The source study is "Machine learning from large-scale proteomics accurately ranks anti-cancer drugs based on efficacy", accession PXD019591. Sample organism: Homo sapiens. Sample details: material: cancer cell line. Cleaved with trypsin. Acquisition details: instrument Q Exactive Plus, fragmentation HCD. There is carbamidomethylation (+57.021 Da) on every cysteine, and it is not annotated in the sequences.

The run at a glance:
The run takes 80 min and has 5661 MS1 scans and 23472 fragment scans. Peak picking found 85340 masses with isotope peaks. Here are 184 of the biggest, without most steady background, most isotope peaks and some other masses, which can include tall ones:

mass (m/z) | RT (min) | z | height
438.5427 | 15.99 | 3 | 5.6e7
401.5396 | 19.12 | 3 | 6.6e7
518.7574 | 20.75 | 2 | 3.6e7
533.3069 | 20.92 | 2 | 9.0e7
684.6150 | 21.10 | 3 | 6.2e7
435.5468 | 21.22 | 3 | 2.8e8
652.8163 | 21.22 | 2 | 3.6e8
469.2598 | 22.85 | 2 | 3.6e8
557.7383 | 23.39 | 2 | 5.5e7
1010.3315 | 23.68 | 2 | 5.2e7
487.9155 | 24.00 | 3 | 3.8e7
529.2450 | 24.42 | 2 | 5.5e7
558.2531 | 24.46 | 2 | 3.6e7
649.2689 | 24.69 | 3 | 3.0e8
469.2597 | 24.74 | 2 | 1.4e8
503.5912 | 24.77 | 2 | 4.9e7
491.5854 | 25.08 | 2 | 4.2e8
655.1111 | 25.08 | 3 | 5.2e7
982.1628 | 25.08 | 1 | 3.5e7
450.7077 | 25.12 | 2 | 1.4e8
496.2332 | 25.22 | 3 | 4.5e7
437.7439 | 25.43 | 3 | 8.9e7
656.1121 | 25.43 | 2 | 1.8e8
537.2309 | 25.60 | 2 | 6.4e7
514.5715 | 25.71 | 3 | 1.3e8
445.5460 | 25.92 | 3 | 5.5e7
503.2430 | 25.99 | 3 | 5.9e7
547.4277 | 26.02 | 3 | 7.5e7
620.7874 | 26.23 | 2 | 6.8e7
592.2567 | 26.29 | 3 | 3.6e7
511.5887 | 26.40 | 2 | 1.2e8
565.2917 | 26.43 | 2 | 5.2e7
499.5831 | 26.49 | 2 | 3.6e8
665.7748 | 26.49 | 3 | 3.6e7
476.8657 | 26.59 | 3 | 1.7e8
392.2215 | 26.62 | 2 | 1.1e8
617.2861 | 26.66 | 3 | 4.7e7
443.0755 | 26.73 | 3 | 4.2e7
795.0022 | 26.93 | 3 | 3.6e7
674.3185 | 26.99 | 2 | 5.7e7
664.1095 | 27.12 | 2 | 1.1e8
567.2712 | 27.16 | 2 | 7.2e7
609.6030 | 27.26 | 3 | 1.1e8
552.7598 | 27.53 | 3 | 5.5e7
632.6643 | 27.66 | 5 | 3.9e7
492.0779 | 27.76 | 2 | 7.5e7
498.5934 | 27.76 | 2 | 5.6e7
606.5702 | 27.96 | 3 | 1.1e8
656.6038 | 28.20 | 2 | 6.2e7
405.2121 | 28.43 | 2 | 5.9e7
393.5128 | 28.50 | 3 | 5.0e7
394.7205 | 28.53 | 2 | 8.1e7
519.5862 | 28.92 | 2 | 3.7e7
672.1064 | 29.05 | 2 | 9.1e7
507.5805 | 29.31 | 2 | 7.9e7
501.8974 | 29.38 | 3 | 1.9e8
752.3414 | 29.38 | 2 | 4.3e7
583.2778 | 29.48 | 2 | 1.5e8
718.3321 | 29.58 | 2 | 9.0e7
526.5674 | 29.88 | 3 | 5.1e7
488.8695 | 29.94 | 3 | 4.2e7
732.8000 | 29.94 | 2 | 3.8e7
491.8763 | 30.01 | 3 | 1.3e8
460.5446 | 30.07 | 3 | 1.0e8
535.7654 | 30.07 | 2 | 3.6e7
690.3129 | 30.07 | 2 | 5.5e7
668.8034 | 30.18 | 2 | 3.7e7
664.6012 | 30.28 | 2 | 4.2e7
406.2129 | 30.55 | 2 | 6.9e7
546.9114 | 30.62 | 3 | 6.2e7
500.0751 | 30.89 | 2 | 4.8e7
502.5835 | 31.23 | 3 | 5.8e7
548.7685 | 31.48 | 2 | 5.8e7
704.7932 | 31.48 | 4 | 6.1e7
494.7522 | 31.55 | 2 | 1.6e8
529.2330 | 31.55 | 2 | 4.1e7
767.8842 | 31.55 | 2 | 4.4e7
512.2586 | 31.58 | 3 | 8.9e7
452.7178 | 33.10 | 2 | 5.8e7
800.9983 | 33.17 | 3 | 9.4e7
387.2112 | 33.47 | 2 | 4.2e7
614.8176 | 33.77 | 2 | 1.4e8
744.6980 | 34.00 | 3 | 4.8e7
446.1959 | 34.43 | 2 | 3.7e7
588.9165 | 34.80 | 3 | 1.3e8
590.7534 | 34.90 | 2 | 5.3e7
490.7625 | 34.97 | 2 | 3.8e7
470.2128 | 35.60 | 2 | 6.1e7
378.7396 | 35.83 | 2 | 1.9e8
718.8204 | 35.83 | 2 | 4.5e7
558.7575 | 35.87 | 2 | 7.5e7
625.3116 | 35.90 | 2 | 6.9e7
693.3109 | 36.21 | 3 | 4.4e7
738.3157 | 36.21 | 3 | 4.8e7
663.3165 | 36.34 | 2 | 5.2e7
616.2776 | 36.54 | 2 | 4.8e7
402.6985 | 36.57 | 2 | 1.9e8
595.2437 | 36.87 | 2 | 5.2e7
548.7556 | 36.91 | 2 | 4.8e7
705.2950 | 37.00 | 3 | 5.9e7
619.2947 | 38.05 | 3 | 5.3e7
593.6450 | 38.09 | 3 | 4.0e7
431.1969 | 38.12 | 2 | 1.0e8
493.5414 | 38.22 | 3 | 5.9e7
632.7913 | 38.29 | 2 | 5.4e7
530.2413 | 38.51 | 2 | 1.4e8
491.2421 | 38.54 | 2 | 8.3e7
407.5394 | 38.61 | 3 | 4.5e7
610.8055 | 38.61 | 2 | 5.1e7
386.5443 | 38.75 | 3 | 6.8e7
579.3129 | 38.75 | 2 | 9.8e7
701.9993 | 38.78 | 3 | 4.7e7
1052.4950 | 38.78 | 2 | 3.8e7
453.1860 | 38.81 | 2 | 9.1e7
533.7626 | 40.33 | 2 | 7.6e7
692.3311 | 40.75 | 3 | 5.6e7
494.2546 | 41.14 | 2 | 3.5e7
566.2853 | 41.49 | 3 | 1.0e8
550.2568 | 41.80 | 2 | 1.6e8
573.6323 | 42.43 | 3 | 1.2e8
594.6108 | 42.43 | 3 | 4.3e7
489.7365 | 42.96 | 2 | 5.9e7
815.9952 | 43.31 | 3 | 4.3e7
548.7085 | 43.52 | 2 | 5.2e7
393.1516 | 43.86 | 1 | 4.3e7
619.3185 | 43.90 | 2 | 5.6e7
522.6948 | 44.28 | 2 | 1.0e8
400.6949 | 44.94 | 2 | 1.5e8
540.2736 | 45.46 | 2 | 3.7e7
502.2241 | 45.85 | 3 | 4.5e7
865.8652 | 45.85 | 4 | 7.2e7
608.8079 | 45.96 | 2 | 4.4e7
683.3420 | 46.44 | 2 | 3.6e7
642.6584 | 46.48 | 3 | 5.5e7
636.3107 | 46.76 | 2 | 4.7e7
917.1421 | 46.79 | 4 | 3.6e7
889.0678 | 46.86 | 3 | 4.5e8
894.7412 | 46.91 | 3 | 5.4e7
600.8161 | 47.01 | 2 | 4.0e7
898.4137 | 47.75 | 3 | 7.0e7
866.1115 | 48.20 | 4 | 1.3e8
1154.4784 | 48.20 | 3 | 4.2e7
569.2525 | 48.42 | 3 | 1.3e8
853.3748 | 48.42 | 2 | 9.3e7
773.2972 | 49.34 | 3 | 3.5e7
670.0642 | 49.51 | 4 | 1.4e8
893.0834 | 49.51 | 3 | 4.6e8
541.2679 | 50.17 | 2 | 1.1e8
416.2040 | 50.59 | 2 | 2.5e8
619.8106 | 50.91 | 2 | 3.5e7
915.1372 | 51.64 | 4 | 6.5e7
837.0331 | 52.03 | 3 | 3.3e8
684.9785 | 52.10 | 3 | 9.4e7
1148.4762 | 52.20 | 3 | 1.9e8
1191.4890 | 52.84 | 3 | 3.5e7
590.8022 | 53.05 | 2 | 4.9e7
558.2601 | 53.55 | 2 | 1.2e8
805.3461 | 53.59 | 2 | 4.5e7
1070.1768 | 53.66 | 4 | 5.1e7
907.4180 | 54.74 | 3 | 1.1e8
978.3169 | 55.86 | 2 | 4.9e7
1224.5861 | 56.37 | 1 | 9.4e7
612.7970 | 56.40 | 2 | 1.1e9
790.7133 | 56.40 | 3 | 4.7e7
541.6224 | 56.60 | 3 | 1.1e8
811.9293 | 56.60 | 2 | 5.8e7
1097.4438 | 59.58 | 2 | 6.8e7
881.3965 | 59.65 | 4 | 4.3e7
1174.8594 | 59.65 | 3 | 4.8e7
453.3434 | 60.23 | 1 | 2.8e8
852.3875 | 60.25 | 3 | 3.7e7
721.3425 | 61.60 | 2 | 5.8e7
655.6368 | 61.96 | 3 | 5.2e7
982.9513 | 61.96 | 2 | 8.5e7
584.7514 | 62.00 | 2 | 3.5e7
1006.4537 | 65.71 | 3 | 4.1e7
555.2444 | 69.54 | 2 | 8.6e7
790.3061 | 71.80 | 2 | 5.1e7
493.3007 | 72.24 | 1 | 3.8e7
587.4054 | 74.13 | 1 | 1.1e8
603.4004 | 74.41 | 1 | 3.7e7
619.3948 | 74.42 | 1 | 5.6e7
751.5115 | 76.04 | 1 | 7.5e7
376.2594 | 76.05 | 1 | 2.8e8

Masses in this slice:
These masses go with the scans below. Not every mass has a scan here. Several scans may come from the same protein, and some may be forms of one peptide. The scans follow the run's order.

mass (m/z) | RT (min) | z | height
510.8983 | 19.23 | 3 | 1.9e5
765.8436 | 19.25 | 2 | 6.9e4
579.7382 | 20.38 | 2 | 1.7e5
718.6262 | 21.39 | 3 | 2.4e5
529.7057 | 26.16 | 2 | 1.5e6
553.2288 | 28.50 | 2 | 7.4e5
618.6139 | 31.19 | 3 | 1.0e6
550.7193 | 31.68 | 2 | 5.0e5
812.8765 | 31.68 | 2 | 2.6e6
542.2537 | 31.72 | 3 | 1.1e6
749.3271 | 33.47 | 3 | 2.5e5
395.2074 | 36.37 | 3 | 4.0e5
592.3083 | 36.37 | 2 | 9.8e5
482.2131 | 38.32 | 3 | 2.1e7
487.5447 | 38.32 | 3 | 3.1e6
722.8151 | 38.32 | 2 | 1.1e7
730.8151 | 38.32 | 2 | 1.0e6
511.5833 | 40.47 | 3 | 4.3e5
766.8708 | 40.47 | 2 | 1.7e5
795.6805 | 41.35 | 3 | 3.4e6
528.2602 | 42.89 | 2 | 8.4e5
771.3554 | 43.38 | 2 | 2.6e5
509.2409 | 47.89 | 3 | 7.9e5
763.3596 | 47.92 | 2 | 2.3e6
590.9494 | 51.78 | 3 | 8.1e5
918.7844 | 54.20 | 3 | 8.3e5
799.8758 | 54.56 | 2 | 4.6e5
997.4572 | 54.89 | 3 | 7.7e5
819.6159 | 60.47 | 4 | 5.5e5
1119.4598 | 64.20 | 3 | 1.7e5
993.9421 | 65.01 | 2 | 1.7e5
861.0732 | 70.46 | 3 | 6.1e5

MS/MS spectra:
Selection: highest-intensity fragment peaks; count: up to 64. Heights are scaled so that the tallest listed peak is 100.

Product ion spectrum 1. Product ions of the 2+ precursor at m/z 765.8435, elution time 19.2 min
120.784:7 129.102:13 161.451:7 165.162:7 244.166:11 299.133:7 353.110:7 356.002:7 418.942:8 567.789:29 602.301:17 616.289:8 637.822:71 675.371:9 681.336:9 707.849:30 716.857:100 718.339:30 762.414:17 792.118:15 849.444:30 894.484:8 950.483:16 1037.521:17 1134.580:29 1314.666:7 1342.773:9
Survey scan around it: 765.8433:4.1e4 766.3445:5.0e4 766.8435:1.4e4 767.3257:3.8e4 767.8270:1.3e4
ID: ASAS(ph)PSTSSTSSRPK
Estimated confidence: firm
Ion assignments: 129.102 -> y1-H2O | 244.166 -> y2 | 299.133 -> b4-H3PO4 | 567.789 -> y11++ | 602.301 -> y12-H3PO4++ | 637.822 -> y13-H3PO4++ | 675.371 -> y6 | 681.336 -> y14-H3PO4++ | 716.857 -> p-H3PO4++ | 762.414 -> y7 | 849.444 -> y8 | 950.483 -> y9 | 1037.521 -> y10 | 1134.580 -> y11

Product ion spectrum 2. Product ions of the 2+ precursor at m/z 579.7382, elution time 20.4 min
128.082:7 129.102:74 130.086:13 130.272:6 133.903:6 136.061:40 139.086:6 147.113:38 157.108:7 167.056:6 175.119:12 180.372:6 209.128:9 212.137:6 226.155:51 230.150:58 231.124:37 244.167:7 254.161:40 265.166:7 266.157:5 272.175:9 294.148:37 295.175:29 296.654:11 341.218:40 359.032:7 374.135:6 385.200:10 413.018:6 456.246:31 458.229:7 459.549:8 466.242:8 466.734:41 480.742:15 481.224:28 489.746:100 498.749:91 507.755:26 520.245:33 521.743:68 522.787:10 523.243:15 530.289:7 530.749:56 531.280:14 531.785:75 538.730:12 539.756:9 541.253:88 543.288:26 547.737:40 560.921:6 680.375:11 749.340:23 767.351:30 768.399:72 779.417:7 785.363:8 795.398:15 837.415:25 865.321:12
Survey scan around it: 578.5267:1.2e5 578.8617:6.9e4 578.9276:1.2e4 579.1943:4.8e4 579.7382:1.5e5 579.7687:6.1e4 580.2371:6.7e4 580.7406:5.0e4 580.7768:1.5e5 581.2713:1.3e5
ID: RPMSS(ph)PEM(ox)K
Estimated confidence: fair
Also possible: RPMS(ph)SPEM(ox)K - speculative
Ion assignments (top candidate): 129.102 -> y1-H2O | 130.086 -> y1-NH3 | 147.113 -> y1 | 230.150 -> y2-CH4SO | 254.161 -> b2 | 294.148 -> y2 | 374.135 -> int(PEM(ox)) | 385.200 -> b3 | 456.246 -> y4-CH4SO | 520.245 -> y4 | 530.749 -> p-H3PO4++ | 541.253 -> b5-H3PO4 | 547.737 -> p-CH4SO++ | 767.351 -> b7-H3PO4 | 865.321 -> b7

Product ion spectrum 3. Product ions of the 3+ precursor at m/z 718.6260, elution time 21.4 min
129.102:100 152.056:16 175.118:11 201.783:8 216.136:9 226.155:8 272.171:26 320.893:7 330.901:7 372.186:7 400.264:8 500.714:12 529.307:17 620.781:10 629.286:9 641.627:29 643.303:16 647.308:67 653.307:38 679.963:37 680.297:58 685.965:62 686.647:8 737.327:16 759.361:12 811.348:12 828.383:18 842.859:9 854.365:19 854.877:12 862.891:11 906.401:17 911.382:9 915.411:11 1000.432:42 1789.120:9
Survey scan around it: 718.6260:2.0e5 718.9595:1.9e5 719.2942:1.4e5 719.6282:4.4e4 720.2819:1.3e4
ID: KSSS(ph)ISEEKGDS(ph)DDEKPR
Estimated confidence: tentative
Also possible: KSS(ph)SISEEKGDS(ph)DDEKPR - speculative; KS(ph)SSISEEKGDS(ph)DDEKPR - speculative
Ion assignments (top candidate): 175.118 -> y1 | 216.136 -> b2 | 272.171 -> y2 | 372.186 -> b4-H3PO4 | 400.264 -> y3 | 500.714 -> y9-H3PO4++ | 529.307 -> y4 | 629.286 -> y11-H3PO4++ | 685.965 -> p-H3PO4+++ | 737.327 -> y13-H3PO4++ | 759.361 -> y6 | 828.383 -> y7-H3PO4 | 842.859 -> y14++ | 1000.432 -> y9-H3PO4

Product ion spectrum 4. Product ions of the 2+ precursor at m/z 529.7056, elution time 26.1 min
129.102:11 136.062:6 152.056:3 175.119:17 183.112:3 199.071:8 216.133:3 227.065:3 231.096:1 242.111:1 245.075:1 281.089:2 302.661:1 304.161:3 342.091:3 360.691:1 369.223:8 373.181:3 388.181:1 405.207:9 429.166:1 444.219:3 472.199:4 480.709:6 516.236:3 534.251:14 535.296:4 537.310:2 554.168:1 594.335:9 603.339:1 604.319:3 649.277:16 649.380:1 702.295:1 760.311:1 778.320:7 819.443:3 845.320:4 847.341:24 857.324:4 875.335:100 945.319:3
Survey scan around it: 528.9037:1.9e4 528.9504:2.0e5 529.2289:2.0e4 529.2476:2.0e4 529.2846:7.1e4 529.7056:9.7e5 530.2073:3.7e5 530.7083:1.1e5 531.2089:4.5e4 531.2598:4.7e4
ID: IS(ph)EDETER
Estimated confidence: firm
Ion assignments: 175.119 -> y1 | 183.112 -> b2-H3PO4 | 281.089 -> b2 | 304.161 -> y2 | 388.181 -> y3-NH3 | 405.207 -> y3 | 516.236 -> y4-H2O | 534.251 -> y4 | 649.277 -> y5 | 760.311 -> y6-H2O | 778.320 -> y6 | 847.341 -> y7-H3PO4 | 945.319 -> y7

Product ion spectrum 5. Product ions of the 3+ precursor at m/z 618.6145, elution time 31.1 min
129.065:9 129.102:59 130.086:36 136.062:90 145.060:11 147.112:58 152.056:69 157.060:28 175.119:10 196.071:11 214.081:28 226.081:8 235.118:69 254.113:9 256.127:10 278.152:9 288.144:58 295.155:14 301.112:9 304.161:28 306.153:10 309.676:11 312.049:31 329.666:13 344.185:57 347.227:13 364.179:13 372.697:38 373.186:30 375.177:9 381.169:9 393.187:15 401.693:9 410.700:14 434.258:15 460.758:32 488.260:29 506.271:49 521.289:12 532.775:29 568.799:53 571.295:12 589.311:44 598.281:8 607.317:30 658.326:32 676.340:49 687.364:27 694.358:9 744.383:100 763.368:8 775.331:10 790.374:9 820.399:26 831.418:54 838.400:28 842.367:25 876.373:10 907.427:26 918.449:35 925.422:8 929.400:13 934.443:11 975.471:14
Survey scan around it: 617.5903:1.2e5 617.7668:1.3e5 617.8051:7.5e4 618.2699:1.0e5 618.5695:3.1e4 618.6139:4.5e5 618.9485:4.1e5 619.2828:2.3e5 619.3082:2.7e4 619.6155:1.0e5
ID: HPASLTSSGSSGS(ph)PSSSIK
Estimated confidence: good
Also possible: HPASLTSSGSSGSPS(ph)SSIK - speculative
Ion assignments (top candidate): 129.102 -> y1-H2O | 130.086 -> y1-NH3 | 145.060 -> int(SG) | 147.112 -> y1 | 235.118 -> b2 | 256.127 -> int(PAS) | 288.144 -> b3-H2O | 295.155 -> b6-H2O++ | 304.161 -> b6++ | 306.153 -> b3 | 309.676 -> y6++ | 344.185 -> y7-H3PO4++ | 347.227 -> y3 | 372.697 -> y8-H3PO4++ | 375.177 -> b4-H2O | 393.187 -> b4 | 410.700 -> b9-H2O++ | 434.258 -> y4 | 488.260 -> b5-H2O | 506.271 -> b5 | 521.289 -> y5 | 589.311 -> b6-H2O | 607.317 -> b6 | 676.340 -> b7-H2O | 687.364 -> y7-H3PO4 | 694.358 -> b7 | 744.383 -> y8-H3PO4 | 763.368 -> b8-H2O | 820.399 -> b9-H2O | 831.418 -> y9-H3PO4 | 838.400 -> b9 | 842.367 -> y8 | 907.427 -> b10-H2O | 918.449 -> y10-H3PO4 | 925.422 -> b10 | 929.400 -> y9 | 975.471 -> y11-H3PO4

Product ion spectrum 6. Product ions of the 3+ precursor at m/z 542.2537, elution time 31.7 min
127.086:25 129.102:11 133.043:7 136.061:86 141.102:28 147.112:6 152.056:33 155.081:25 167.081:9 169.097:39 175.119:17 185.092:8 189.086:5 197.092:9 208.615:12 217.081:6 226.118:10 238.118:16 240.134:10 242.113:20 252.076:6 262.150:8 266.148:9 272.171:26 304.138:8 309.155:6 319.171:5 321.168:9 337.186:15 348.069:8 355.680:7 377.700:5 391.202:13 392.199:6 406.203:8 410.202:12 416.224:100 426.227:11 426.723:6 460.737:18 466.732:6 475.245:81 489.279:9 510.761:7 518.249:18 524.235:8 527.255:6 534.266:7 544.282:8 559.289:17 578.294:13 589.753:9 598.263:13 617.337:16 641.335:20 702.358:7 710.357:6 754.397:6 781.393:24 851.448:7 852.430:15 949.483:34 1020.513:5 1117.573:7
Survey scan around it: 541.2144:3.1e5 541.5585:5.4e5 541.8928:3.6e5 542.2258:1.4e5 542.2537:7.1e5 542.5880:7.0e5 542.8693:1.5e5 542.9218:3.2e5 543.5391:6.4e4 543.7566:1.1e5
ID: GPSPAPAPAAS(ph)PQPGSR
Estimated confidence: firm
Ion assignments: 127.086 -> a2 | 141.102 -> int(PA-CO) | 155.081 -> b2 | 167.081 -> int(PS-H2O) | 169.097 -> int(PA) | 175.119 -> y1 | 185.092 -> int(PS) | 208.615 -> y4++ | 226.118 -> int(PQ) | 240.134 -> int(APA) | 242.113 -> b3 | 262.150 -> y2 | 266.148 -> int(PAP) | 319.171 -> y3 | 321.168 -> y6++ | 337.186 -> int(PAPA) | 355.680 -> y7-H3PO4++ | 391.202 -> y8-H3PO4++ | 410.202 -> b5 | 416.224 -> y4 | 426.723 -> y9-H3PO4++ | 475.245 -> y10-H3PO4++ | 510.761 -> y11-H3PO4++ | 524.235 -> y10++ | 527.255 -> y5-NH3 | 544.282 -> y5 | 559.289 -> y12-H3PO4++ | 578.294 -> b7 | 641.335 -> y6 | 710.357 -> y7-H3PO4 | 781.393 -> y8-H3PO4 | 852.430 -> y9-H3PO4 | 949.483 -> y10-H3PO4 | 1020.513 -> y11-H3PO4 | 1117.573 -> y12-H3PO4

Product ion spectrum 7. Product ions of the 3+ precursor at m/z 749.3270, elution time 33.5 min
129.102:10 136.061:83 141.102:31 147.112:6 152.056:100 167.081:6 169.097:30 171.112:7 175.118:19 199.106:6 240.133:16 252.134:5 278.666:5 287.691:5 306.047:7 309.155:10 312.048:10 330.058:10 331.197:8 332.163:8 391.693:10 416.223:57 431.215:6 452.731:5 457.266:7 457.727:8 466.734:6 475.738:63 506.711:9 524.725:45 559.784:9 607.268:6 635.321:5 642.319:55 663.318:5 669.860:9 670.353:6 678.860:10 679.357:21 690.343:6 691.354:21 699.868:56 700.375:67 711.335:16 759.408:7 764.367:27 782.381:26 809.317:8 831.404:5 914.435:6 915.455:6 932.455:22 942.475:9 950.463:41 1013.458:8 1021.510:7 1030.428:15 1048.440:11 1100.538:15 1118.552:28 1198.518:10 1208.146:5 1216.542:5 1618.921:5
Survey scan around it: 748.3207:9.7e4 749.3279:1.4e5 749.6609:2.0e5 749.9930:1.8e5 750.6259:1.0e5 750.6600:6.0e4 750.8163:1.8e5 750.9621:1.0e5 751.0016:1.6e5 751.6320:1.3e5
ID: TPADRGPSPAPAPAAS(ph)PQ(deam)PGS(ph)R
Estimated confidence: tentative
Ion assignments: 171.112 -> a2 | 175.118 -> y1 | 199.106 -> b2 | 240.133 -> int(APA) | 252.134 -> b3-H2O | 391.693 -> b8++ | 431.215 -> b9-H2O++ | 466.734 -> b10-H2O++ | 475.738 -> b10++ | 559.784 -> b12++ | 635.321 -> b14-NH3++ | 670.353 -> b15-H2O++ | 679.357 -> b15++ | 764.367 -> b8-H2O | 782.381 -> b8 | 932.455 -> b10-H2O | 950.463 -> b10 | 1030.428 -> y10-H3PO4 | 1100.538 -> b12-H2O | 1118.552 -> b12 | 1198.518 -> y12-H3PO4

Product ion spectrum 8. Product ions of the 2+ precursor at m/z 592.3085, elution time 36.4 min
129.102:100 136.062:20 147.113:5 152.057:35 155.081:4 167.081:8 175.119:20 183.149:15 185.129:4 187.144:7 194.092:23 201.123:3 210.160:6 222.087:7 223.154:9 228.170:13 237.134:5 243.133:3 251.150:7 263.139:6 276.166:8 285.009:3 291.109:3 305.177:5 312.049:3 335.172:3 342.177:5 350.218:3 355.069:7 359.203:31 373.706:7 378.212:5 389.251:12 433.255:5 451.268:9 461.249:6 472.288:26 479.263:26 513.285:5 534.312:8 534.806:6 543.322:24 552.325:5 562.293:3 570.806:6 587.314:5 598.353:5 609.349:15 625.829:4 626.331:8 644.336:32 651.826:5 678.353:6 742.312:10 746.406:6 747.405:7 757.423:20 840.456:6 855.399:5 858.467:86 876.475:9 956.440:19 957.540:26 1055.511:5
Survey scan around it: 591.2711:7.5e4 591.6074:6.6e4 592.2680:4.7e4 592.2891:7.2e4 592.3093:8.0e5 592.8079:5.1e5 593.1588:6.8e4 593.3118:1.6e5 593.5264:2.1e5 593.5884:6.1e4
ID: KVTLGDT(ph)LTR
Estimated confidence: firm
Ion assignments: 175.119 -> y1 | 201.123 -> int(VT) | 210.160 -> b2-H2O | 228.170 -> b2 | 276.166 -> y2 | 389.251 -> y3 | 472.288 -> y4-H3PO4 | 543.322 -> p-H3PO4++ | 587.314 -> y5-H3PO4 | 644.336 -> y6-H3PO4 | 742.312 -> y6 | 757.423 -> y7-H3PO4 | 855.399 -> y7 | 858.467 -> y8-H3PO4 | 956.440 -> y8 | 957.540 -> y9-H3PO4 | 1055.511 -> y9

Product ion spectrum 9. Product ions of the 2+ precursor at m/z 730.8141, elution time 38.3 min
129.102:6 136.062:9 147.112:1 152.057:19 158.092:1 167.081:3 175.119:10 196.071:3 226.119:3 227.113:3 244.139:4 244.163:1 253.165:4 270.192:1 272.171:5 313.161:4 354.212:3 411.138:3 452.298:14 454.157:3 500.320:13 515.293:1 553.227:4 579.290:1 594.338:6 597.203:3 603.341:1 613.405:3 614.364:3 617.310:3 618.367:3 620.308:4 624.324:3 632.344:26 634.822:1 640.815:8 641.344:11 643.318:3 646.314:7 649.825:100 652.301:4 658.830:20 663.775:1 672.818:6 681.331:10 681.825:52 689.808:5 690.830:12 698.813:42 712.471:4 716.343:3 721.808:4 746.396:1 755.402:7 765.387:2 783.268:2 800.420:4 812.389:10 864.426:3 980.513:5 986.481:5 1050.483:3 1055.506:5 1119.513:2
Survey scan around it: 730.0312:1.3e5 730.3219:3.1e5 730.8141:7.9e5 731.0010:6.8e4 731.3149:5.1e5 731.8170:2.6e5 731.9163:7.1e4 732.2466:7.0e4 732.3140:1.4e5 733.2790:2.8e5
ID: SRS(ph)GEGEVSGLM(ox)R
Estimated confidence: firm
Ion assignments: 158.092 -> y1-NH3 | 175.119 -> y1 | 227.113 -> b2-NH3 | 244.139 -> b2 | 313.161 -> b3-H3PO4 | 411.138 -> b3 | 515.293 -> y5-CH4SO | 579.290 -> y5 | 597.203 -> b5 | 614.364 -> y6-CH4SO | 681.825 -> p-H3PO4++ | 698.813 -> p-CH4SO++ | 721.808 -> p-H2O++ | 783.268 -> b7 | 800.420 -> y8-CH4SO | 864.426 -> y8 | 1050.483 -> y10 | 1119.513 -> y11-H3PO4

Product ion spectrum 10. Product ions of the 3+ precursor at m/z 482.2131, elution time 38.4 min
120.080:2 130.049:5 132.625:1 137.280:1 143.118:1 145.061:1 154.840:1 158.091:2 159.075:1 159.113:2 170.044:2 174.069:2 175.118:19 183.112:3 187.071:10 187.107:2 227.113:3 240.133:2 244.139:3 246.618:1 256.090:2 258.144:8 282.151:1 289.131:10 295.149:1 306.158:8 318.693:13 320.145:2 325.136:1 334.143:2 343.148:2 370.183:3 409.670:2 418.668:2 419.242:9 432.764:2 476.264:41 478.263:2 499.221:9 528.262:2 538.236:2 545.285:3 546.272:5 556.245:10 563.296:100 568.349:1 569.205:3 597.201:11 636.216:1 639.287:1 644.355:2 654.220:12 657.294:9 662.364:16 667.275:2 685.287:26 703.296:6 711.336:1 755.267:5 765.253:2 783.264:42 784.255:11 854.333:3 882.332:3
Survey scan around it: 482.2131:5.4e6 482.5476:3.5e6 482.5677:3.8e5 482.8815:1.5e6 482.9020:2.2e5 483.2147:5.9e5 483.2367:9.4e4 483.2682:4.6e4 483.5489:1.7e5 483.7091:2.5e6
Compared with scan 9, the neutral mass is about 16.00 Da lighter. Shared peaks include scan 9's b2, b5, b7 and y1. Shifted by that mass: scan 9's y5 to 563.296.
ID: SRS(ph)GEGEVSGLMR
Estimated confidence: firm
Ion assignments: 145.061 -> int(SG) | 158.091 -> y1-NH3 | 159.075 -> int(GE-CO) | 159.113 -> int(VS-CO) | 175.118 -> y1 | 187.071 -> int(GE) | 187.107 -> int(VS) | 227.113 -> b2-NH3 | 240.133 -> int(SGL-H2O) | 244.139 -> b2 | 258.144 -> int(SGL) | 282.151 -> y5++ | 289.131 -> y2-NH3 | 306.158 -> y2 | 343.148 -> b7-H3PO4++ | 370.183 -> b4-H3PO4 | 419.242 -> y3 | 476.264 -> y4 | 499.221 -> b5-H3PO4 | 545.285 -> y5-H2O | 546.272 -> y5-NH3 | 556.245 -> b6-H3PO4 | 563.296 -> y5 | 569.205 -> a5 | 597.201 -> b5 | 636.216 -> b6-H2O | 644.355 -> y6-H2O | 654.220 -> b6 | 662.364 -> y6 | 685.287 -> b7-H3PO4 | 755.267 -> a7 | 765.253 -> b7-H2O | 783.264 -> b7 | 854.333 -> a8 | 882.332 -> b8

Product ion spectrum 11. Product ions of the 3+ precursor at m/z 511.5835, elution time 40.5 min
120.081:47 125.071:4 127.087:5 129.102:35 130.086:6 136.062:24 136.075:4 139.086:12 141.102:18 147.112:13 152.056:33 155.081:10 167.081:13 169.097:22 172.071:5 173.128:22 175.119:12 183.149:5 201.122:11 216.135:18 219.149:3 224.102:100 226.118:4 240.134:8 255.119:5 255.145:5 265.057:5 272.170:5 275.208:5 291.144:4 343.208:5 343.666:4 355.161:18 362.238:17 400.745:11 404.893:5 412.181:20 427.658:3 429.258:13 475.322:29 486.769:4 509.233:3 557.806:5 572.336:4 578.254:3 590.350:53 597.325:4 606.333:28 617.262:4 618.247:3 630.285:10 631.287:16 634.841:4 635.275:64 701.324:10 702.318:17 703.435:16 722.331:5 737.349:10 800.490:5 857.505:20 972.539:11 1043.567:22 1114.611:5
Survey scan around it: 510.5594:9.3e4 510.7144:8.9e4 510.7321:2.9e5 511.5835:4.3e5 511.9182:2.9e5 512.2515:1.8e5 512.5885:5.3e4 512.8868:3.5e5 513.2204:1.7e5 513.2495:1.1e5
ID: S(ph)PGPAADGPIDLSKK
Estimated confidence: firm
Ion assignments: 127.087 -> int(PG-CO) | 129.102 -> y1-H2O | 130.086 -> y1-NH3 | 141.102 -> int(PA-CO) | 147.112 -> y1 | 155.081 -> int(PG) | 167.081 -> b2-H3PO4 | 169.097 -> int(PA) | 173.128 -> int(LS-CO) | 201.122 -> int(LS) | 216.135 -> int(SK) | 224.102 -> b3-H3PO4 | 226.118 -> int(GPA) | 240.134 -> int(PAA) | 265.057 -> b2 | 275.208 -> y2 | 355.161 -> int(PAAD) | 362.238 -> y3 | 400.745 -> y7++ | 412.181 -> int(PAADG) | 429.258 -> y8++ | 475.322 -> y4 | 486.769 -> y9++ | 509.233 -> int(PGPAAD) | 557.806 -> y11++ | 572.336 -> y5-H2O | 578.254 -> b7-H3PO4 | 590.350 -> y5 | 597.325 -> y12-H2O++ | 606.333 -> y12++ | 634.841 -> y13++ | 635.275 -> b8-H3PO4 | 703.435 -> y6 | 800.490 -> y7 | 857.505 -> y8 | 972.539 -> y9 | 1043.567 -> y10 | 1114.611 -> y11

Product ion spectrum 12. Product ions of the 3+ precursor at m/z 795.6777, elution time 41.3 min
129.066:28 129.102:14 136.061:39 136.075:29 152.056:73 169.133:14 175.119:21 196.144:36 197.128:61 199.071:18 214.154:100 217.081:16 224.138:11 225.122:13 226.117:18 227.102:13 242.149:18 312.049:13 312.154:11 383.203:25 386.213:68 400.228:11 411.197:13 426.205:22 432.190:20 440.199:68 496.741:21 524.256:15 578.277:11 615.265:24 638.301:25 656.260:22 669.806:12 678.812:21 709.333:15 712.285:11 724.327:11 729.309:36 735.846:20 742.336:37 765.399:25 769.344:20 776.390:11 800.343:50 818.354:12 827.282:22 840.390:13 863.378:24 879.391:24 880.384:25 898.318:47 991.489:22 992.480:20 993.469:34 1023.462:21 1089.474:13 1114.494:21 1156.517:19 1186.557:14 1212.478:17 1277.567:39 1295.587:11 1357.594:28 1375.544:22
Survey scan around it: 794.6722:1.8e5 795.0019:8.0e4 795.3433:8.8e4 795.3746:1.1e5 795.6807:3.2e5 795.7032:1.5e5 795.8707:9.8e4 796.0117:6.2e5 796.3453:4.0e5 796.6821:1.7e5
ID: QISESTNHIYSNLANCS(ph)PNR
Estimated confidence: good
Ion assignments: 136.075 -> imm. Y | 175.119 -> y1 | 199.071 -> int(SE-H2O) | 214.154 -> a2 | 217.081 -> int(SE) | 224.138 -> b2-H2O | 225.122 -> b2-NH3 | 242.149 -> b2 | 312.154 -> b3-NH3 | 386.213 -> y3 | 440.199 -> b8-H2O++ | 496.741 -> b9-H2O++ | 578.277 -> b10-H2O++ | 615.265 -> y5-H3PO4 | 678.812 -> b12-H2O++ | 729.309 -> y6-H3PO4 | 735.846 -> b13-NH3++ | 742.336 -> b7-H2O | 800.343 -> y7-H3PO4 | 827.282 -> y6 | 879.391 -> b8-H2O | 880.384 -> b8-NH3 | 898.318 -> y7 | 992.480 -> b9-H2O | 993.469 -> b9-NH3 | 1023.462 -> y18-H3PO4++ | 1114.494 -> y10-H3PO4 | 1156.517 -> b10-NH3 | 1212.478 -> y10 | 1277.567 -> y11-H3PO4 | 1357.594 -> b12-NH3 | 1375.544 -> y11

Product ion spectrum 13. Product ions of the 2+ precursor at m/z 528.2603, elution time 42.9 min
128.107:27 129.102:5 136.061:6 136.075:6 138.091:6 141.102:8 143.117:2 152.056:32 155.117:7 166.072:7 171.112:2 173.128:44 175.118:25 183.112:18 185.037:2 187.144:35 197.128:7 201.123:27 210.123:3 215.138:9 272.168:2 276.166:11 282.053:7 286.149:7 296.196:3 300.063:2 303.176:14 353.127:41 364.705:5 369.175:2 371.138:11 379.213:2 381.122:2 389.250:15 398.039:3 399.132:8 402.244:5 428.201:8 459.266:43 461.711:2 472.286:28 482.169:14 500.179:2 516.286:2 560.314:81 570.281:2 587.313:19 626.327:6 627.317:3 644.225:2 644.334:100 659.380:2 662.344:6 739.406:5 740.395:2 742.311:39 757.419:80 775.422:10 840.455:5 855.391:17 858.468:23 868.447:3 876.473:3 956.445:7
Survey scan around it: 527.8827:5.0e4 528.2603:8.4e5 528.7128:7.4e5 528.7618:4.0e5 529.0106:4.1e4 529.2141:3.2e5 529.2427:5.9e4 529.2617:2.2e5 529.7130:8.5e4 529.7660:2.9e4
Against scan 8, the neutral mass is about 128.10 Da lighter. The peaks in common include scan 8's y1, y2, y3, y6, y7 and y8.
ID: VTLGDT(ph)LTR
Estimated confidence: firm
Ion assignments: 143.117 -> int(LG-CO) | 171.112 -> int(LG) | 173.128 -> a2 | 175.118 -> y1 | 183.112 -> b2-H2O | 187.144 -> int(TL-CO) | 197.128 -> int(TL-H2O) | 201.123 -> b2 | 215.138 -> int(TL) | 276.166 -> y2 | 296.196 -> b3-H2O | 379.213 -> y7-H3PO4++ | 389.250 -> y3 | 428.201 -> y7++ | 472.286 -> y4-H3PO4 | 587.313 -> y5-H3PO4 | 644.334 -> y6-H3PO4 | 742.311 -> y6 | 757.419 -> y7-H3PO4 | 855.391 -> y7 | 858.468 -> y8-H3PO4 | 956.445 -> y8

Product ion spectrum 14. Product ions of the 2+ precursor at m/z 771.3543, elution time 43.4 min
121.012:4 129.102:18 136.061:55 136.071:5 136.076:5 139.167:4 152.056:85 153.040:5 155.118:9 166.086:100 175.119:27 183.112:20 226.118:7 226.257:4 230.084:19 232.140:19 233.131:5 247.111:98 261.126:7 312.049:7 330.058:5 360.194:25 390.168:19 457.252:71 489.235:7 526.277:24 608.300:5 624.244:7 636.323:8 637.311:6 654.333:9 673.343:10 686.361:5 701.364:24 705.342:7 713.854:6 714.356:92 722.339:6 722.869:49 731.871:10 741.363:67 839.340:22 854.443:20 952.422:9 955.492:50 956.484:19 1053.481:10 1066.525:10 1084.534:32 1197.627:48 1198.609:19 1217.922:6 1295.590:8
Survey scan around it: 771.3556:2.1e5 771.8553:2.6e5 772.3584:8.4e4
ID: VM(ox)LETLSQS(ph)PQGR
Estimated confidence: firm
Ion assignments: 175.119 -> y1 | 183.112 -> b2-CH4SO | 226.118 -> int(PQ) | 232.140 -> y2 | 233.131 -> int(M(ox)L-CO) | 247.111 -> b2 | 261.126 -> int(M(ox)L) | 360.194 -> b3 | 390.168 -> int(M(ox)LE) | 457.252 -> y4 | 489.235 -> b4 | 526.277 -> y5-H3PO4 | 624.244 -> y5 | 654.333 -> y6-H3PO4 | 741.363 -> y7-H3PO4 | 839.340 -> y7 | 854.443 -> y8-H3PO4 | 952.422 -> y8 | 955.492 -> y9-H3PO4 | 1053.481 -> y9 | 1084.534 -> b10-H3PO4 | 1197.627 -> y11-H3PO4 | 1295.590 -> y11

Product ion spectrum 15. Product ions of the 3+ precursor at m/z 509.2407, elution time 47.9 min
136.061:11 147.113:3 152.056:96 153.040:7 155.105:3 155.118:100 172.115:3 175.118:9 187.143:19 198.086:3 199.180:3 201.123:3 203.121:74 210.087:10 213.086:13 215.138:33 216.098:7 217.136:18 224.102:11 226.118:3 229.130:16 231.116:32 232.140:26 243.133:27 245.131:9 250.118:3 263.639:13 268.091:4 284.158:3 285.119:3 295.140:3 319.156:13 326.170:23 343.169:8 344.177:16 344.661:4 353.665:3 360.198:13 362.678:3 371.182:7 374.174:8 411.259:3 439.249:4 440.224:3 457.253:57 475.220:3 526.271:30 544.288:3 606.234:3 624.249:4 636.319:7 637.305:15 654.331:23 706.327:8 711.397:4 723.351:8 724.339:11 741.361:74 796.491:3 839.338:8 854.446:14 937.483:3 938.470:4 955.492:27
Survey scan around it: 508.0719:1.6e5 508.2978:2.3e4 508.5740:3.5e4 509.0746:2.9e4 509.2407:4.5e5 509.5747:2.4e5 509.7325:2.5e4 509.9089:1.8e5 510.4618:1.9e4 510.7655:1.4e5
Compared with scan 14, this peptide measures about 15.99 Da lighter. Recurring here: scan 14's y1, y2, y4, y5 and y7. Moved by the same mass: scan 14's b2 to 231.116.
ID: VMLETLSQS(ph)PQGR
Estimated confidence: firm
Ion assignments: 175.118 -> y1 | 187.143 -> int(TL-CO) | 198.086 -> int(SQ-H2O) | 201.123 -> int(LS) | 203.121 -> a2 | 215.138 -> int(TL) | 216.098 -> int(SQ) | 217.136 -> int(ML-CO) | 226.118 -> int(PQ) | 229.130 -> y4++ | 231.116 -> b2 | 232.140 -> y2 | 243.133 -> int(LE) | 245.131 -> int(ML) | 263.639 -> y5-H3PO4++ | 343.169 -> y3-NH3 | 360.198 -> y3 | 371.182 -> y7-H3PO4++ | 374.174 -> int(MLE) | 440.224 -> y4-NH3 | 457.253 -> y4 | 475.220 -> int(MLET) | 526.271 -> y5-H3PO4 | 606.234 -> y5-H2O | 624.249 -> y5 | 654.331 -> y6-H3PO4 | 741.361 -> y7-H3PO4 | 839.338 -> y7 | 854.446 -> y8-H3PO4 | 955.492 -> y9-H3PO4

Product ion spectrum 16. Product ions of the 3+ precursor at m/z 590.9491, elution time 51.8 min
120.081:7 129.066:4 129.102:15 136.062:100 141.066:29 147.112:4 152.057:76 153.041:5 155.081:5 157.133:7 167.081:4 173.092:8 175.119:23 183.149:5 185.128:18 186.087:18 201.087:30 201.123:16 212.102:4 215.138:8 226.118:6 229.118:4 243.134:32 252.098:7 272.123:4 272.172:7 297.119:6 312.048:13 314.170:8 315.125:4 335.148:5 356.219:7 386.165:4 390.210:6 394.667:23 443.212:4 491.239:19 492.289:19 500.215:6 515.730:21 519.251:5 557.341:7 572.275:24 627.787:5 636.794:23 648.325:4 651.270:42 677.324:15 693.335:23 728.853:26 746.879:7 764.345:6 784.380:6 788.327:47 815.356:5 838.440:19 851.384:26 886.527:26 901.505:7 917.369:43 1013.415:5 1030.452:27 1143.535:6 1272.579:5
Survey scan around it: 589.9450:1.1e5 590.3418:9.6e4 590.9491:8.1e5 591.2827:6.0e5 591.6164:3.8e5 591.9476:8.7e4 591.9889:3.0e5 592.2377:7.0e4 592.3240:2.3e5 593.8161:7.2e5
ID: GGAEALELLEHCGVCR
Estimated confidence: firm
Ion assignments: 129.066 -> int(GA) | 157.133 -> int(AL-CO) | 173.092 -> int(AE-CO) | 175.119 -> y1 | 185.128 -> int(AL) | 186.087 -> b3 | 201.087 -> int(AE) | 215.138 -> int(LE-CO) | 243.134 -> int(LE) | 272.123 -> int(AEA) | 297.119 -> b4-H2O | 314.170 -> int(EAL) | 315.125 -> b4 | 335.148 -> y2 | 356.219 -> int(LEL) | 386.165 -> b5 | 394.667 -> y6++ | 443.212 -> int(EALE) | 491.239 -> y4 | 515.730 -> y8++ | 572.275 -> y9++ | 627.787 -> y10-H2O++ | 636.794 -> y10++ | 651.270 -> y5 | 693.335 -> y11++ | 728.853 -> y12++ | 788.327 -> y6 | 917.369 -> y7 | 1030.452 -> y8 | 1143.535 -> y9 | 1272.579 -> y10

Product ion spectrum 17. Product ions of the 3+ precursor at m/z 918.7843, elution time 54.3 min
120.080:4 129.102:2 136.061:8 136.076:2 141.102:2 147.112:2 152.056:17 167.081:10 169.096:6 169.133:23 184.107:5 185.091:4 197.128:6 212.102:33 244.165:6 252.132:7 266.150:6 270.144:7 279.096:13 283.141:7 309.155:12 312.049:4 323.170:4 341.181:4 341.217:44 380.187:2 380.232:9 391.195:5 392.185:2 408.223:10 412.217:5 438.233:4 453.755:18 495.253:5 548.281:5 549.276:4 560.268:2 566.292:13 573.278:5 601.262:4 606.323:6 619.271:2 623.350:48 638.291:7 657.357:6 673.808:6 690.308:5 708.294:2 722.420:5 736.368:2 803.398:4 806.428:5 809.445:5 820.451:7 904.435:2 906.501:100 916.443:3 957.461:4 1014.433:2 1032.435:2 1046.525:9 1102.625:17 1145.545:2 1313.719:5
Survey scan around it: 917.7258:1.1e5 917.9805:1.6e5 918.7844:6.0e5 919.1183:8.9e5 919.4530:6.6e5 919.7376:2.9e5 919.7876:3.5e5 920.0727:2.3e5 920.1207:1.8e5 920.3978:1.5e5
ID: YDIPATAATATS(ph)PTPNPVPSVPANPPK
Estimated confidence: tentative
Also possible: YDIPATAATATSPT(ph)PNPVPSVPANPPK - speculative; YDIPATAATAT(ph)SPTPNPVPSVPANPPK - speculative
Ion assignments (top candidate): 129.102 -> y1-H2O | 136.076 -> imm. Y | 141.102 -> int(PA-CO) | 147.112 -> y1 | 167.081 -> int(PS-H2O) | 169.096 -> int(PA) | 169.133 -> int(PV-CO) | 184.107 -> int(PN-CO) | 185.091 -> int(PS) | 197.128 -> int(PV) | 212.102 -> int(PN) | 244.165 -> y2 | 252.132 -> int(PAT-H2O) | 270.144 -> int(PAT) | 279.096 -> b2 | 283.141 -> int(PAN) | 309.155 -> int(PNP) | 341.181 -> int(PATA) | 341.217 -> y3 | 392.185 -> b3 | 408.223 -> int(PNPV) | 412.217 -> int(PATAA) | 438.233 -> y4-NH3 | 453.755 -> y9++ | 560.268 -> b5 | 566.292 -> int(PSVPAN) | 606.323 -> y6-NH3 | 623.350 -> y6 | 657.357 -> y13++ | 722.420 -> y7 | 803.398 -> b8 | 809.445 -> y8 | 904.435 -> b9 | 906.501 -> y9 | 957.461 -> b10-H2O | 1102.625 -> y11 | 1145.545 -> b12-H3PO4 | 1313.719 -> y13

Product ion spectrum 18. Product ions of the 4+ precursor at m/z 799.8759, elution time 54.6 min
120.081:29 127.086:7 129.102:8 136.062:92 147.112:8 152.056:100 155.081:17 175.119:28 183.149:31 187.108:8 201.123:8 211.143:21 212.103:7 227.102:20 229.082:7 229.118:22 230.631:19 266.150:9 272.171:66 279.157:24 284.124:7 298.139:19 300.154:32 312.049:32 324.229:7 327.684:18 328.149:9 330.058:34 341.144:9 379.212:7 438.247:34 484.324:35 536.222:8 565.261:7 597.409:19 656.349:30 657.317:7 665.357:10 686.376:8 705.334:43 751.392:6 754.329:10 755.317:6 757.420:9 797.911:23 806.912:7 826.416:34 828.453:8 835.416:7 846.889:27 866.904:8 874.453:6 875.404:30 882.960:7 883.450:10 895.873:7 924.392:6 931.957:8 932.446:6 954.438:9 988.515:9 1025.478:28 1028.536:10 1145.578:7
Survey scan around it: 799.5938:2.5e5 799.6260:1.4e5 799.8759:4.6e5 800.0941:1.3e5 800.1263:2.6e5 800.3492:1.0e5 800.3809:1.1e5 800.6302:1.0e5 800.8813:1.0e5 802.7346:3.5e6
ID: VEAVEEPEAAPILGPGEPGPQAPSRT(ph)PS(ph)PR at M+1
Estimated confidence: tentative
Also possible: VEAVEEPEAAPILGPGEPGPQAPS(ph)RTPS(ph)PR at M+1 - speculative
Ion assignments (top candidate): 175.119 -> y1 | 201.123 -> a2 | 212.103 -> int(GPG) | 229.118 -> b2 | 272.171 -> y2 | 284.124 -> int(PGE) | 298.139 -> int(PEA) | 300.154 -> b3 | 324.229 -> int(PIL) | 341.144 -> int(GPGE) | 438.247 -> y4-H3PO4 | 536.222 -> y4 | 657.317 -> b6 | 705.334 -> y13-H3PO4++ | 754.329 -> y13++ | 846.889 -> y16-H3PO4++ | 875.404 -> y17-H3PO4++ | 895.873 -> y16++ | 924.392 -> y17++ | 931.957 -> y18-H3PO4++ | 954.438 -> b9 | 1025.478 -> b10

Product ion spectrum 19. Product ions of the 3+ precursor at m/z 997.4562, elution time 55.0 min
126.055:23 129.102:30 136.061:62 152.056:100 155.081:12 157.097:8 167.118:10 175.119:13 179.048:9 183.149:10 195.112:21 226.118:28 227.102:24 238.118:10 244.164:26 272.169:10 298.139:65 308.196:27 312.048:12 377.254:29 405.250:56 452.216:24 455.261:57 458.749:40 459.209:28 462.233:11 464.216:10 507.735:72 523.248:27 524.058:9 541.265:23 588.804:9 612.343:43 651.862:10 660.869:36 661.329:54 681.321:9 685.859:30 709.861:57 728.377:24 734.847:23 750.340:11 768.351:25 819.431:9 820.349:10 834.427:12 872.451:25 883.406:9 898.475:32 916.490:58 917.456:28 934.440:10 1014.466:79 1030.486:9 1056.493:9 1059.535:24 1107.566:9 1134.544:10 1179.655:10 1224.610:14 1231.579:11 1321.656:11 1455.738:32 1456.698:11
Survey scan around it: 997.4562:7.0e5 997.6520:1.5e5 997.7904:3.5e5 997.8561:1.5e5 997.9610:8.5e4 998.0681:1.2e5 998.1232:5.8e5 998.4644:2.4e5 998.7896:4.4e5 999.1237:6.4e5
ID: ATAPEAPS(ph)PPSADVNSPPPLPPPTS(ph)PGGPK
Estimated confidence: tentative
Also possible: ATAPEAPSPPS(ph)ADVNSPPPLPPPTS(ph)PGGPK - speculative; ATAPEAPSPPSADVNS(ph)PPPLPPPTS(ph)PGGPK - speculative
Ion assignments (top candidate): 129.102 -> y1-H2O | 155.081 -> b2-H2O | 167.118 -> int(PP-CO) | 195.112 -> int(PP) | 226.118 -> b3-H2O | 227.102 -> int(PE) | 244.164 -> y2 | 298.139 -> int(APE) | 308.196 -> int(PPL) | 405.250 -> int(PPPL) | 452.216 -> b5-H2O | 455.261 -> y5 | 458.749 -> y10-H3PO4++ | 459.209 -> y9++ | 507.735 -> y10++ | 523.248 -> b6-H2O | 541.265 -> b6 | 612.343 -> y13-H3PO4++ | 660.869 -> y14-H3PO4++ | 661.329 -> y13++ | 709.861 -> y14++ | 819.431 -> y9-H3PO4 | 820.349 -> y8 | 916.490 -> y10-H3PO4 | 917.456 -> y18++ | 1014.466 -> y10 | 1224.610 -> y12 | 1321.656 -> y13

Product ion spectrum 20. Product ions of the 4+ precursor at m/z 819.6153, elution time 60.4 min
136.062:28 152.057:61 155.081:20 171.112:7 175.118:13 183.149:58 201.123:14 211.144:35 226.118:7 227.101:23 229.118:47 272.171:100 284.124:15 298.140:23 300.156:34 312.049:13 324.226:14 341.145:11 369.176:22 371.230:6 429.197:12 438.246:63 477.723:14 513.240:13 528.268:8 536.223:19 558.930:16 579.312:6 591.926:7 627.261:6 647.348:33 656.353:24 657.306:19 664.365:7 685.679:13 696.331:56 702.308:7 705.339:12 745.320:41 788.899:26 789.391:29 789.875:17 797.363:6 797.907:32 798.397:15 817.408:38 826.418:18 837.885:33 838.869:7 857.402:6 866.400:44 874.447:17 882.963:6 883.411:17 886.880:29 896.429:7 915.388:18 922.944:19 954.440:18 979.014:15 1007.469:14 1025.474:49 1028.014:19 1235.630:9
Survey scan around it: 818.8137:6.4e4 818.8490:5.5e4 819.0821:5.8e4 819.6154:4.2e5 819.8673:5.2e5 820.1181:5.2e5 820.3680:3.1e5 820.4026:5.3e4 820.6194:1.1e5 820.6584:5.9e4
ID: VEAVEEPEAAPILGPGEPGPQAPS(ph)RT(ph)PS(ph)PR
Estimated confidence: tentative
Ion assignments: 175.118 -> y1 | 201.123 -> a2 | 229.118 -> b2 | 272.171 -> y2 | 284.124 -> int(PGE) | 298.140 -> int(PEA) | 300.156 -> b3 | 324.226 -> int(PIL) | 341.145 -> int(GPGE) | 369.176 -> int(PEAA) | 429.197 -> int(EAVE) | 438.246 -> y4-H3PO4 | 528.268 -> b5 | 536.223 -> y4 | 579.312 -> int(PEAAPI) | 657.306 -> b6 | 745.320 -> y13-H3PO4++ | 883.411 -> b8 | 886.880 -> y16-H3PO4++ | 915.388 -> y17-H3PO4++ | 954.440 -> b9 | 1007.469 -> b10-H2O | 1025.474 -> b10 | 1235.630 -> b12

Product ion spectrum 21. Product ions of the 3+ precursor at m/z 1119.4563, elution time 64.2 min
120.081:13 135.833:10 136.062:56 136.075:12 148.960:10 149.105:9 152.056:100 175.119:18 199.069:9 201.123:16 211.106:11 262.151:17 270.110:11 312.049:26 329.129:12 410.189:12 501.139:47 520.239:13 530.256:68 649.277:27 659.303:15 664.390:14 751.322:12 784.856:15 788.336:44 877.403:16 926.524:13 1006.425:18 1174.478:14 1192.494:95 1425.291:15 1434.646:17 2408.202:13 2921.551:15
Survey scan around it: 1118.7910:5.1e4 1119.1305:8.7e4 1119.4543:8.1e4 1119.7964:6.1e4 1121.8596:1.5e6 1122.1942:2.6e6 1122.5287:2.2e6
ID: SIS(ph)GSTYTPSEAGN(deam)ELDMELGEEEVEEESR at M+1
Estimated confidence: fair
Also possible: SISGSTYT(ph)PSEAGNELDMELGEEEVEEESR at M+2 - speculative
Ion assignments (top candidate): 136.075 -> imm. Y | 175.119 -> y1 | 201.123 -> b2 | 262.151 -> y2 | 520.239 -> y4 | 649.277 -> y5 | 877.403 -> y7 | 1006.425 -> y8 | 1174.478 -> y10-H2O | 1192.494 -> y10 | 1434.646 -> y12

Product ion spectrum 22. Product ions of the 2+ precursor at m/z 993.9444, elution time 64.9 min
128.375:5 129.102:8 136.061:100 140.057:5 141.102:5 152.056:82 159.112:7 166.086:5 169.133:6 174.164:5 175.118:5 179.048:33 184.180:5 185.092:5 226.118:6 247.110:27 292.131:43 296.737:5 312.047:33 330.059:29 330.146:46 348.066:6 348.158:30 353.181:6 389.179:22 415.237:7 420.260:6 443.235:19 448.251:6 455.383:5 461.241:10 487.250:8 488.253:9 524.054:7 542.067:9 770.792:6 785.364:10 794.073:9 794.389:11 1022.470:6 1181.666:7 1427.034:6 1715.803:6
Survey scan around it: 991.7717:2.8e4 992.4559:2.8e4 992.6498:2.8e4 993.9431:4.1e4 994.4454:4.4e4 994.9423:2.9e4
ID: VM(ox)TIPYQPMPASS(ph)PVIC
Estimated confidence: fair
Also possible: VM(ox)TIPYQPMPAS(ph)SPVIC - speculative; VM(ox)TIPY(ph)QPMPASSPVIC - speculative
Ion assignments (top candidate): 179.048 -> y1 | 247.110 -> b2 | 292.131 -> y2 | 330.146 -> b3-H2O | 348.158 -> b3 | 389.179 -> int(PYQ) | 443.235 -> b4-H2O | 461.241 -> b4 | 488.253 -> y4

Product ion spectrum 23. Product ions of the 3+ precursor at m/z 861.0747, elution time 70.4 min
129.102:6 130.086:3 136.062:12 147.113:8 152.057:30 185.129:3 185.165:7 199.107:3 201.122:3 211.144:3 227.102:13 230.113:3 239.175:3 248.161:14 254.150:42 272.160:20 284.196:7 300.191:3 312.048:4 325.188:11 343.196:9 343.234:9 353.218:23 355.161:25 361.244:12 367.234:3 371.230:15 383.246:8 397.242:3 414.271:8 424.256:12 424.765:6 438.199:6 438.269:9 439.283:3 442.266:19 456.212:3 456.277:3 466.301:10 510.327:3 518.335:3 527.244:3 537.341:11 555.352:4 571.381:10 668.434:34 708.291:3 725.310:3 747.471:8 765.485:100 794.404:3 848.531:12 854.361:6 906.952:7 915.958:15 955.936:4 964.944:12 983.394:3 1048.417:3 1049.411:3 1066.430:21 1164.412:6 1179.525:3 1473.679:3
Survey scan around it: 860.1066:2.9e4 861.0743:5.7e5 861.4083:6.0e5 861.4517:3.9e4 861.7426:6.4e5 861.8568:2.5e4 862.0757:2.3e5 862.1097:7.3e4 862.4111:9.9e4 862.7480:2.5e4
ID: ASLVALPEQTAS(ph)EEET(ph)PPPLLTK
Estimated confidence: fair
Also possible: ASLVALPEQT(ph)ASEEET(ph)PPPLLTK - speculative
Ion assignments (top candidate): 129.102 -> y1-H2O | 130.086 -> y1-NH3 | 147.113 -> y1 | 185.129 -> int(AL) | 199.107 -> int(PE-CO) | 201.122 -> int(SL) | 211.144 -> int(LP) | 227.102 -> int(PE) | 230.113 -> int(QT) | 248.161 -> y2 | 254.150 -> b3-H2O | 272.160 -> b3 | 284.196 -> int(LVA) | 300.191 -> int(SLV) | 343.234 -> y3-H2O | 353.218 -> b4-H2O | 355.161 -> int(PEQ) | 361.244 -> y3 | 371.230 -> b4 | 383.246 -> y7++ | 414.271 -> a5 | 424.256 -> b5-H2O | 424.765 -> y8-H3PO4++ | 442.266 -> b5 | 456.212 -> int(PEQT) | 518.335 -> int(PPPLL) | 527.244 -> int(PEQTA) | 537.341 -> b6-H2O | 555.352 -> b6 | 571.381 -> y5 | 668.434 -> y6 | 747.471 -> y7-H2O | 765.485 -> y7 | 848.531 -> y8-H3PO4 | 964.944 -> y17-H3PO4++ | 1473.679 -> y13-H3PO4

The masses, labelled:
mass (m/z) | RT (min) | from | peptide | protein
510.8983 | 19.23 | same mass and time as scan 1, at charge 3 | ASAS(ph)PSTSSTSSRPK | PHACTR2
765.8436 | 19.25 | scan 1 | ASAS(ph)PSTSSTSSRPK | PHACTR2
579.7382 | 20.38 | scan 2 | RPMSS(ph)PEM(ox)K (site uncertain) | HCFC1
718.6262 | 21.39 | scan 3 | KSSS(ph)ISEEKGDS(ph)DDEKPR (site uncertain) | ACIN1
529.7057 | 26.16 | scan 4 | IS(ph)EDETER | ACIN1
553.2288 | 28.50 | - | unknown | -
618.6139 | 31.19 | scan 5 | HPASLTSSGSSGS(ph)PSSSIK (site uncertain) | TANC1
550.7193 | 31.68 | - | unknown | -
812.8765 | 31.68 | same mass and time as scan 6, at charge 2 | GPSPAPAPAAS(ph)PQPGSR | ZFPM1
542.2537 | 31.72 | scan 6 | GPSPAPAPAAS(ph)PQPGSR | ZFPM1
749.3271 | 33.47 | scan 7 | TPADRGPSPAPAPAAS(ph)PQ(deam)PGS(ph)R (uncertain) | ZFPM1, if the peptide is right
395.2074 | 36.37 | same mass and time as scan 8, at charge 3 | KVTLGDT(ph)LTR | ACIN1
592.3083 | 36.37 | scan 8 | KVTLGDT(ph)LTR | ACIN1
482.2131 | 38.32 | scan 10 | SRS(ph)GEGEVSGLMR | TRIM28
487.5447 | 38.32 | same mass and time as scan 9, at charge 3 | SRS(ph)GEGEVSGLM(ox)R | TRIM28
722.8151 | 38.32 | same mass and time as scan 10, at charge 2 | SRS(ph)GEGEVSGLMR | TRIM28
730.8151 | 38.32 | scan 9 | SRS(ph)GEGEVSGLM(ox)R | TRIM28
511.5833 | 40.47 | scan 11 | S(ph)PGPAADGPIDLSKK | ZFPM1
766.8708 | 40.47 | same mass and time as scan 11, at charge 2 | S(ph)PGPAADGPIDLSKK | ZFPM1
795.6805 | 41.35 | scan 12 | QISESTNHIYSNLANCS(ph)PNR | KIT
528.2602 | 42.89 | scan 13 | VTLGDT(ph)LTR | ACIN1
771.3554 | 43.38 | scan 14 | VM(ox)LETLSQS(ph)PQGR | PCBP1
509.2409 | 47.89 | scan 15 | VMLETLSQS(ph)PQGR | PCBP1
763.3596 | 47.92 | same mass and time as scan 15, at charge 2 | VMLETLSQS(ph)PQGR | PCBP1
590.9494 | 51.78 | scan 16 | GGAEALELLEHCGVCR | TRIM28
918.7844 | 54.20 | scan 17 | YDIPATAATATS(ph)PTPNPVPSVPANPPK (site uncertain) | HCFC1
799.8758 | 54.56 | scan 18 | VEAVEEPEAAPILGPGEPGPQAPSRT(ph)PS(ph)PR at M+1 (site uncertain) | ZFPM1
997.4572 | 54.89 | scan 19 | ATAPEAPS(ph)PPSADVNSPPPLPPPTS(ph)PGGPK (uncertain) | ZFPM1, if the peptide is right
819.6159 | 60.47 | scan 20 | VEAVEEPEAAPILGPGEPGPQAPS(ph)RT(ph)PS(ph)PR (uncertain) | ZFPM1, if the peptide is right
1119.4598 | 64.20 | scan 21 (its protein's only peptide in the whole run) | SIS(ph)GSTYTPSEAGN(deam)ELDMELGEEEVEEESR at M+1 (uncertain) | MAF1, if the peptide is right (rests on one peptide)
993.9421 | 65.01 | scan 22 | VM(ox)TIPYQPMPASS(ph)PVIC (site uncertain) | PCBP1
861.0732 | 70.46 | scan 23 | ASLVALPEQTAS(ph)EEET(ph)PPPLLTK (site uncertain) | ACIN1

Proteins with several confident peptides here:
- Scans 2 and 17: 2 peptides of Host cell factor 1 (HCFC1, P51610). These scans cover residues 400-426 and 2016-2024 of its 2035 residues.
- Scans 3, 4, 8, 13 and 23: 5 peptides of Apoptotic chromatin condensation inducer in the nucleus (ACIN1, Q9UKV3). These scans cover residues 205-222, 399-421, 897-904 and 970-979 of its 1341 residues.
- Scans 6, 11 and 18: 3 peptides of Zinc finger protein ZFPM1 (ZFPM1, Q8IX07). These scans cover residues 464-493, 786-800 and 899-915 of its 1006 residues. Scans 7, 19 and 20 may belong here too.
- Scans 9, 10 and 16: 2 peptides of Transcription intermediary factor 1-beta (TRIM28, Q13263). These scans cover residues 54-69 and 471-483 of its 835 residues.
- Scans 14, 15 and 22: 2 peptides of Poly(rC)-binding protein 1 (PCBP1, Q15365). These scans cover residues 165-194 of its 356 residues.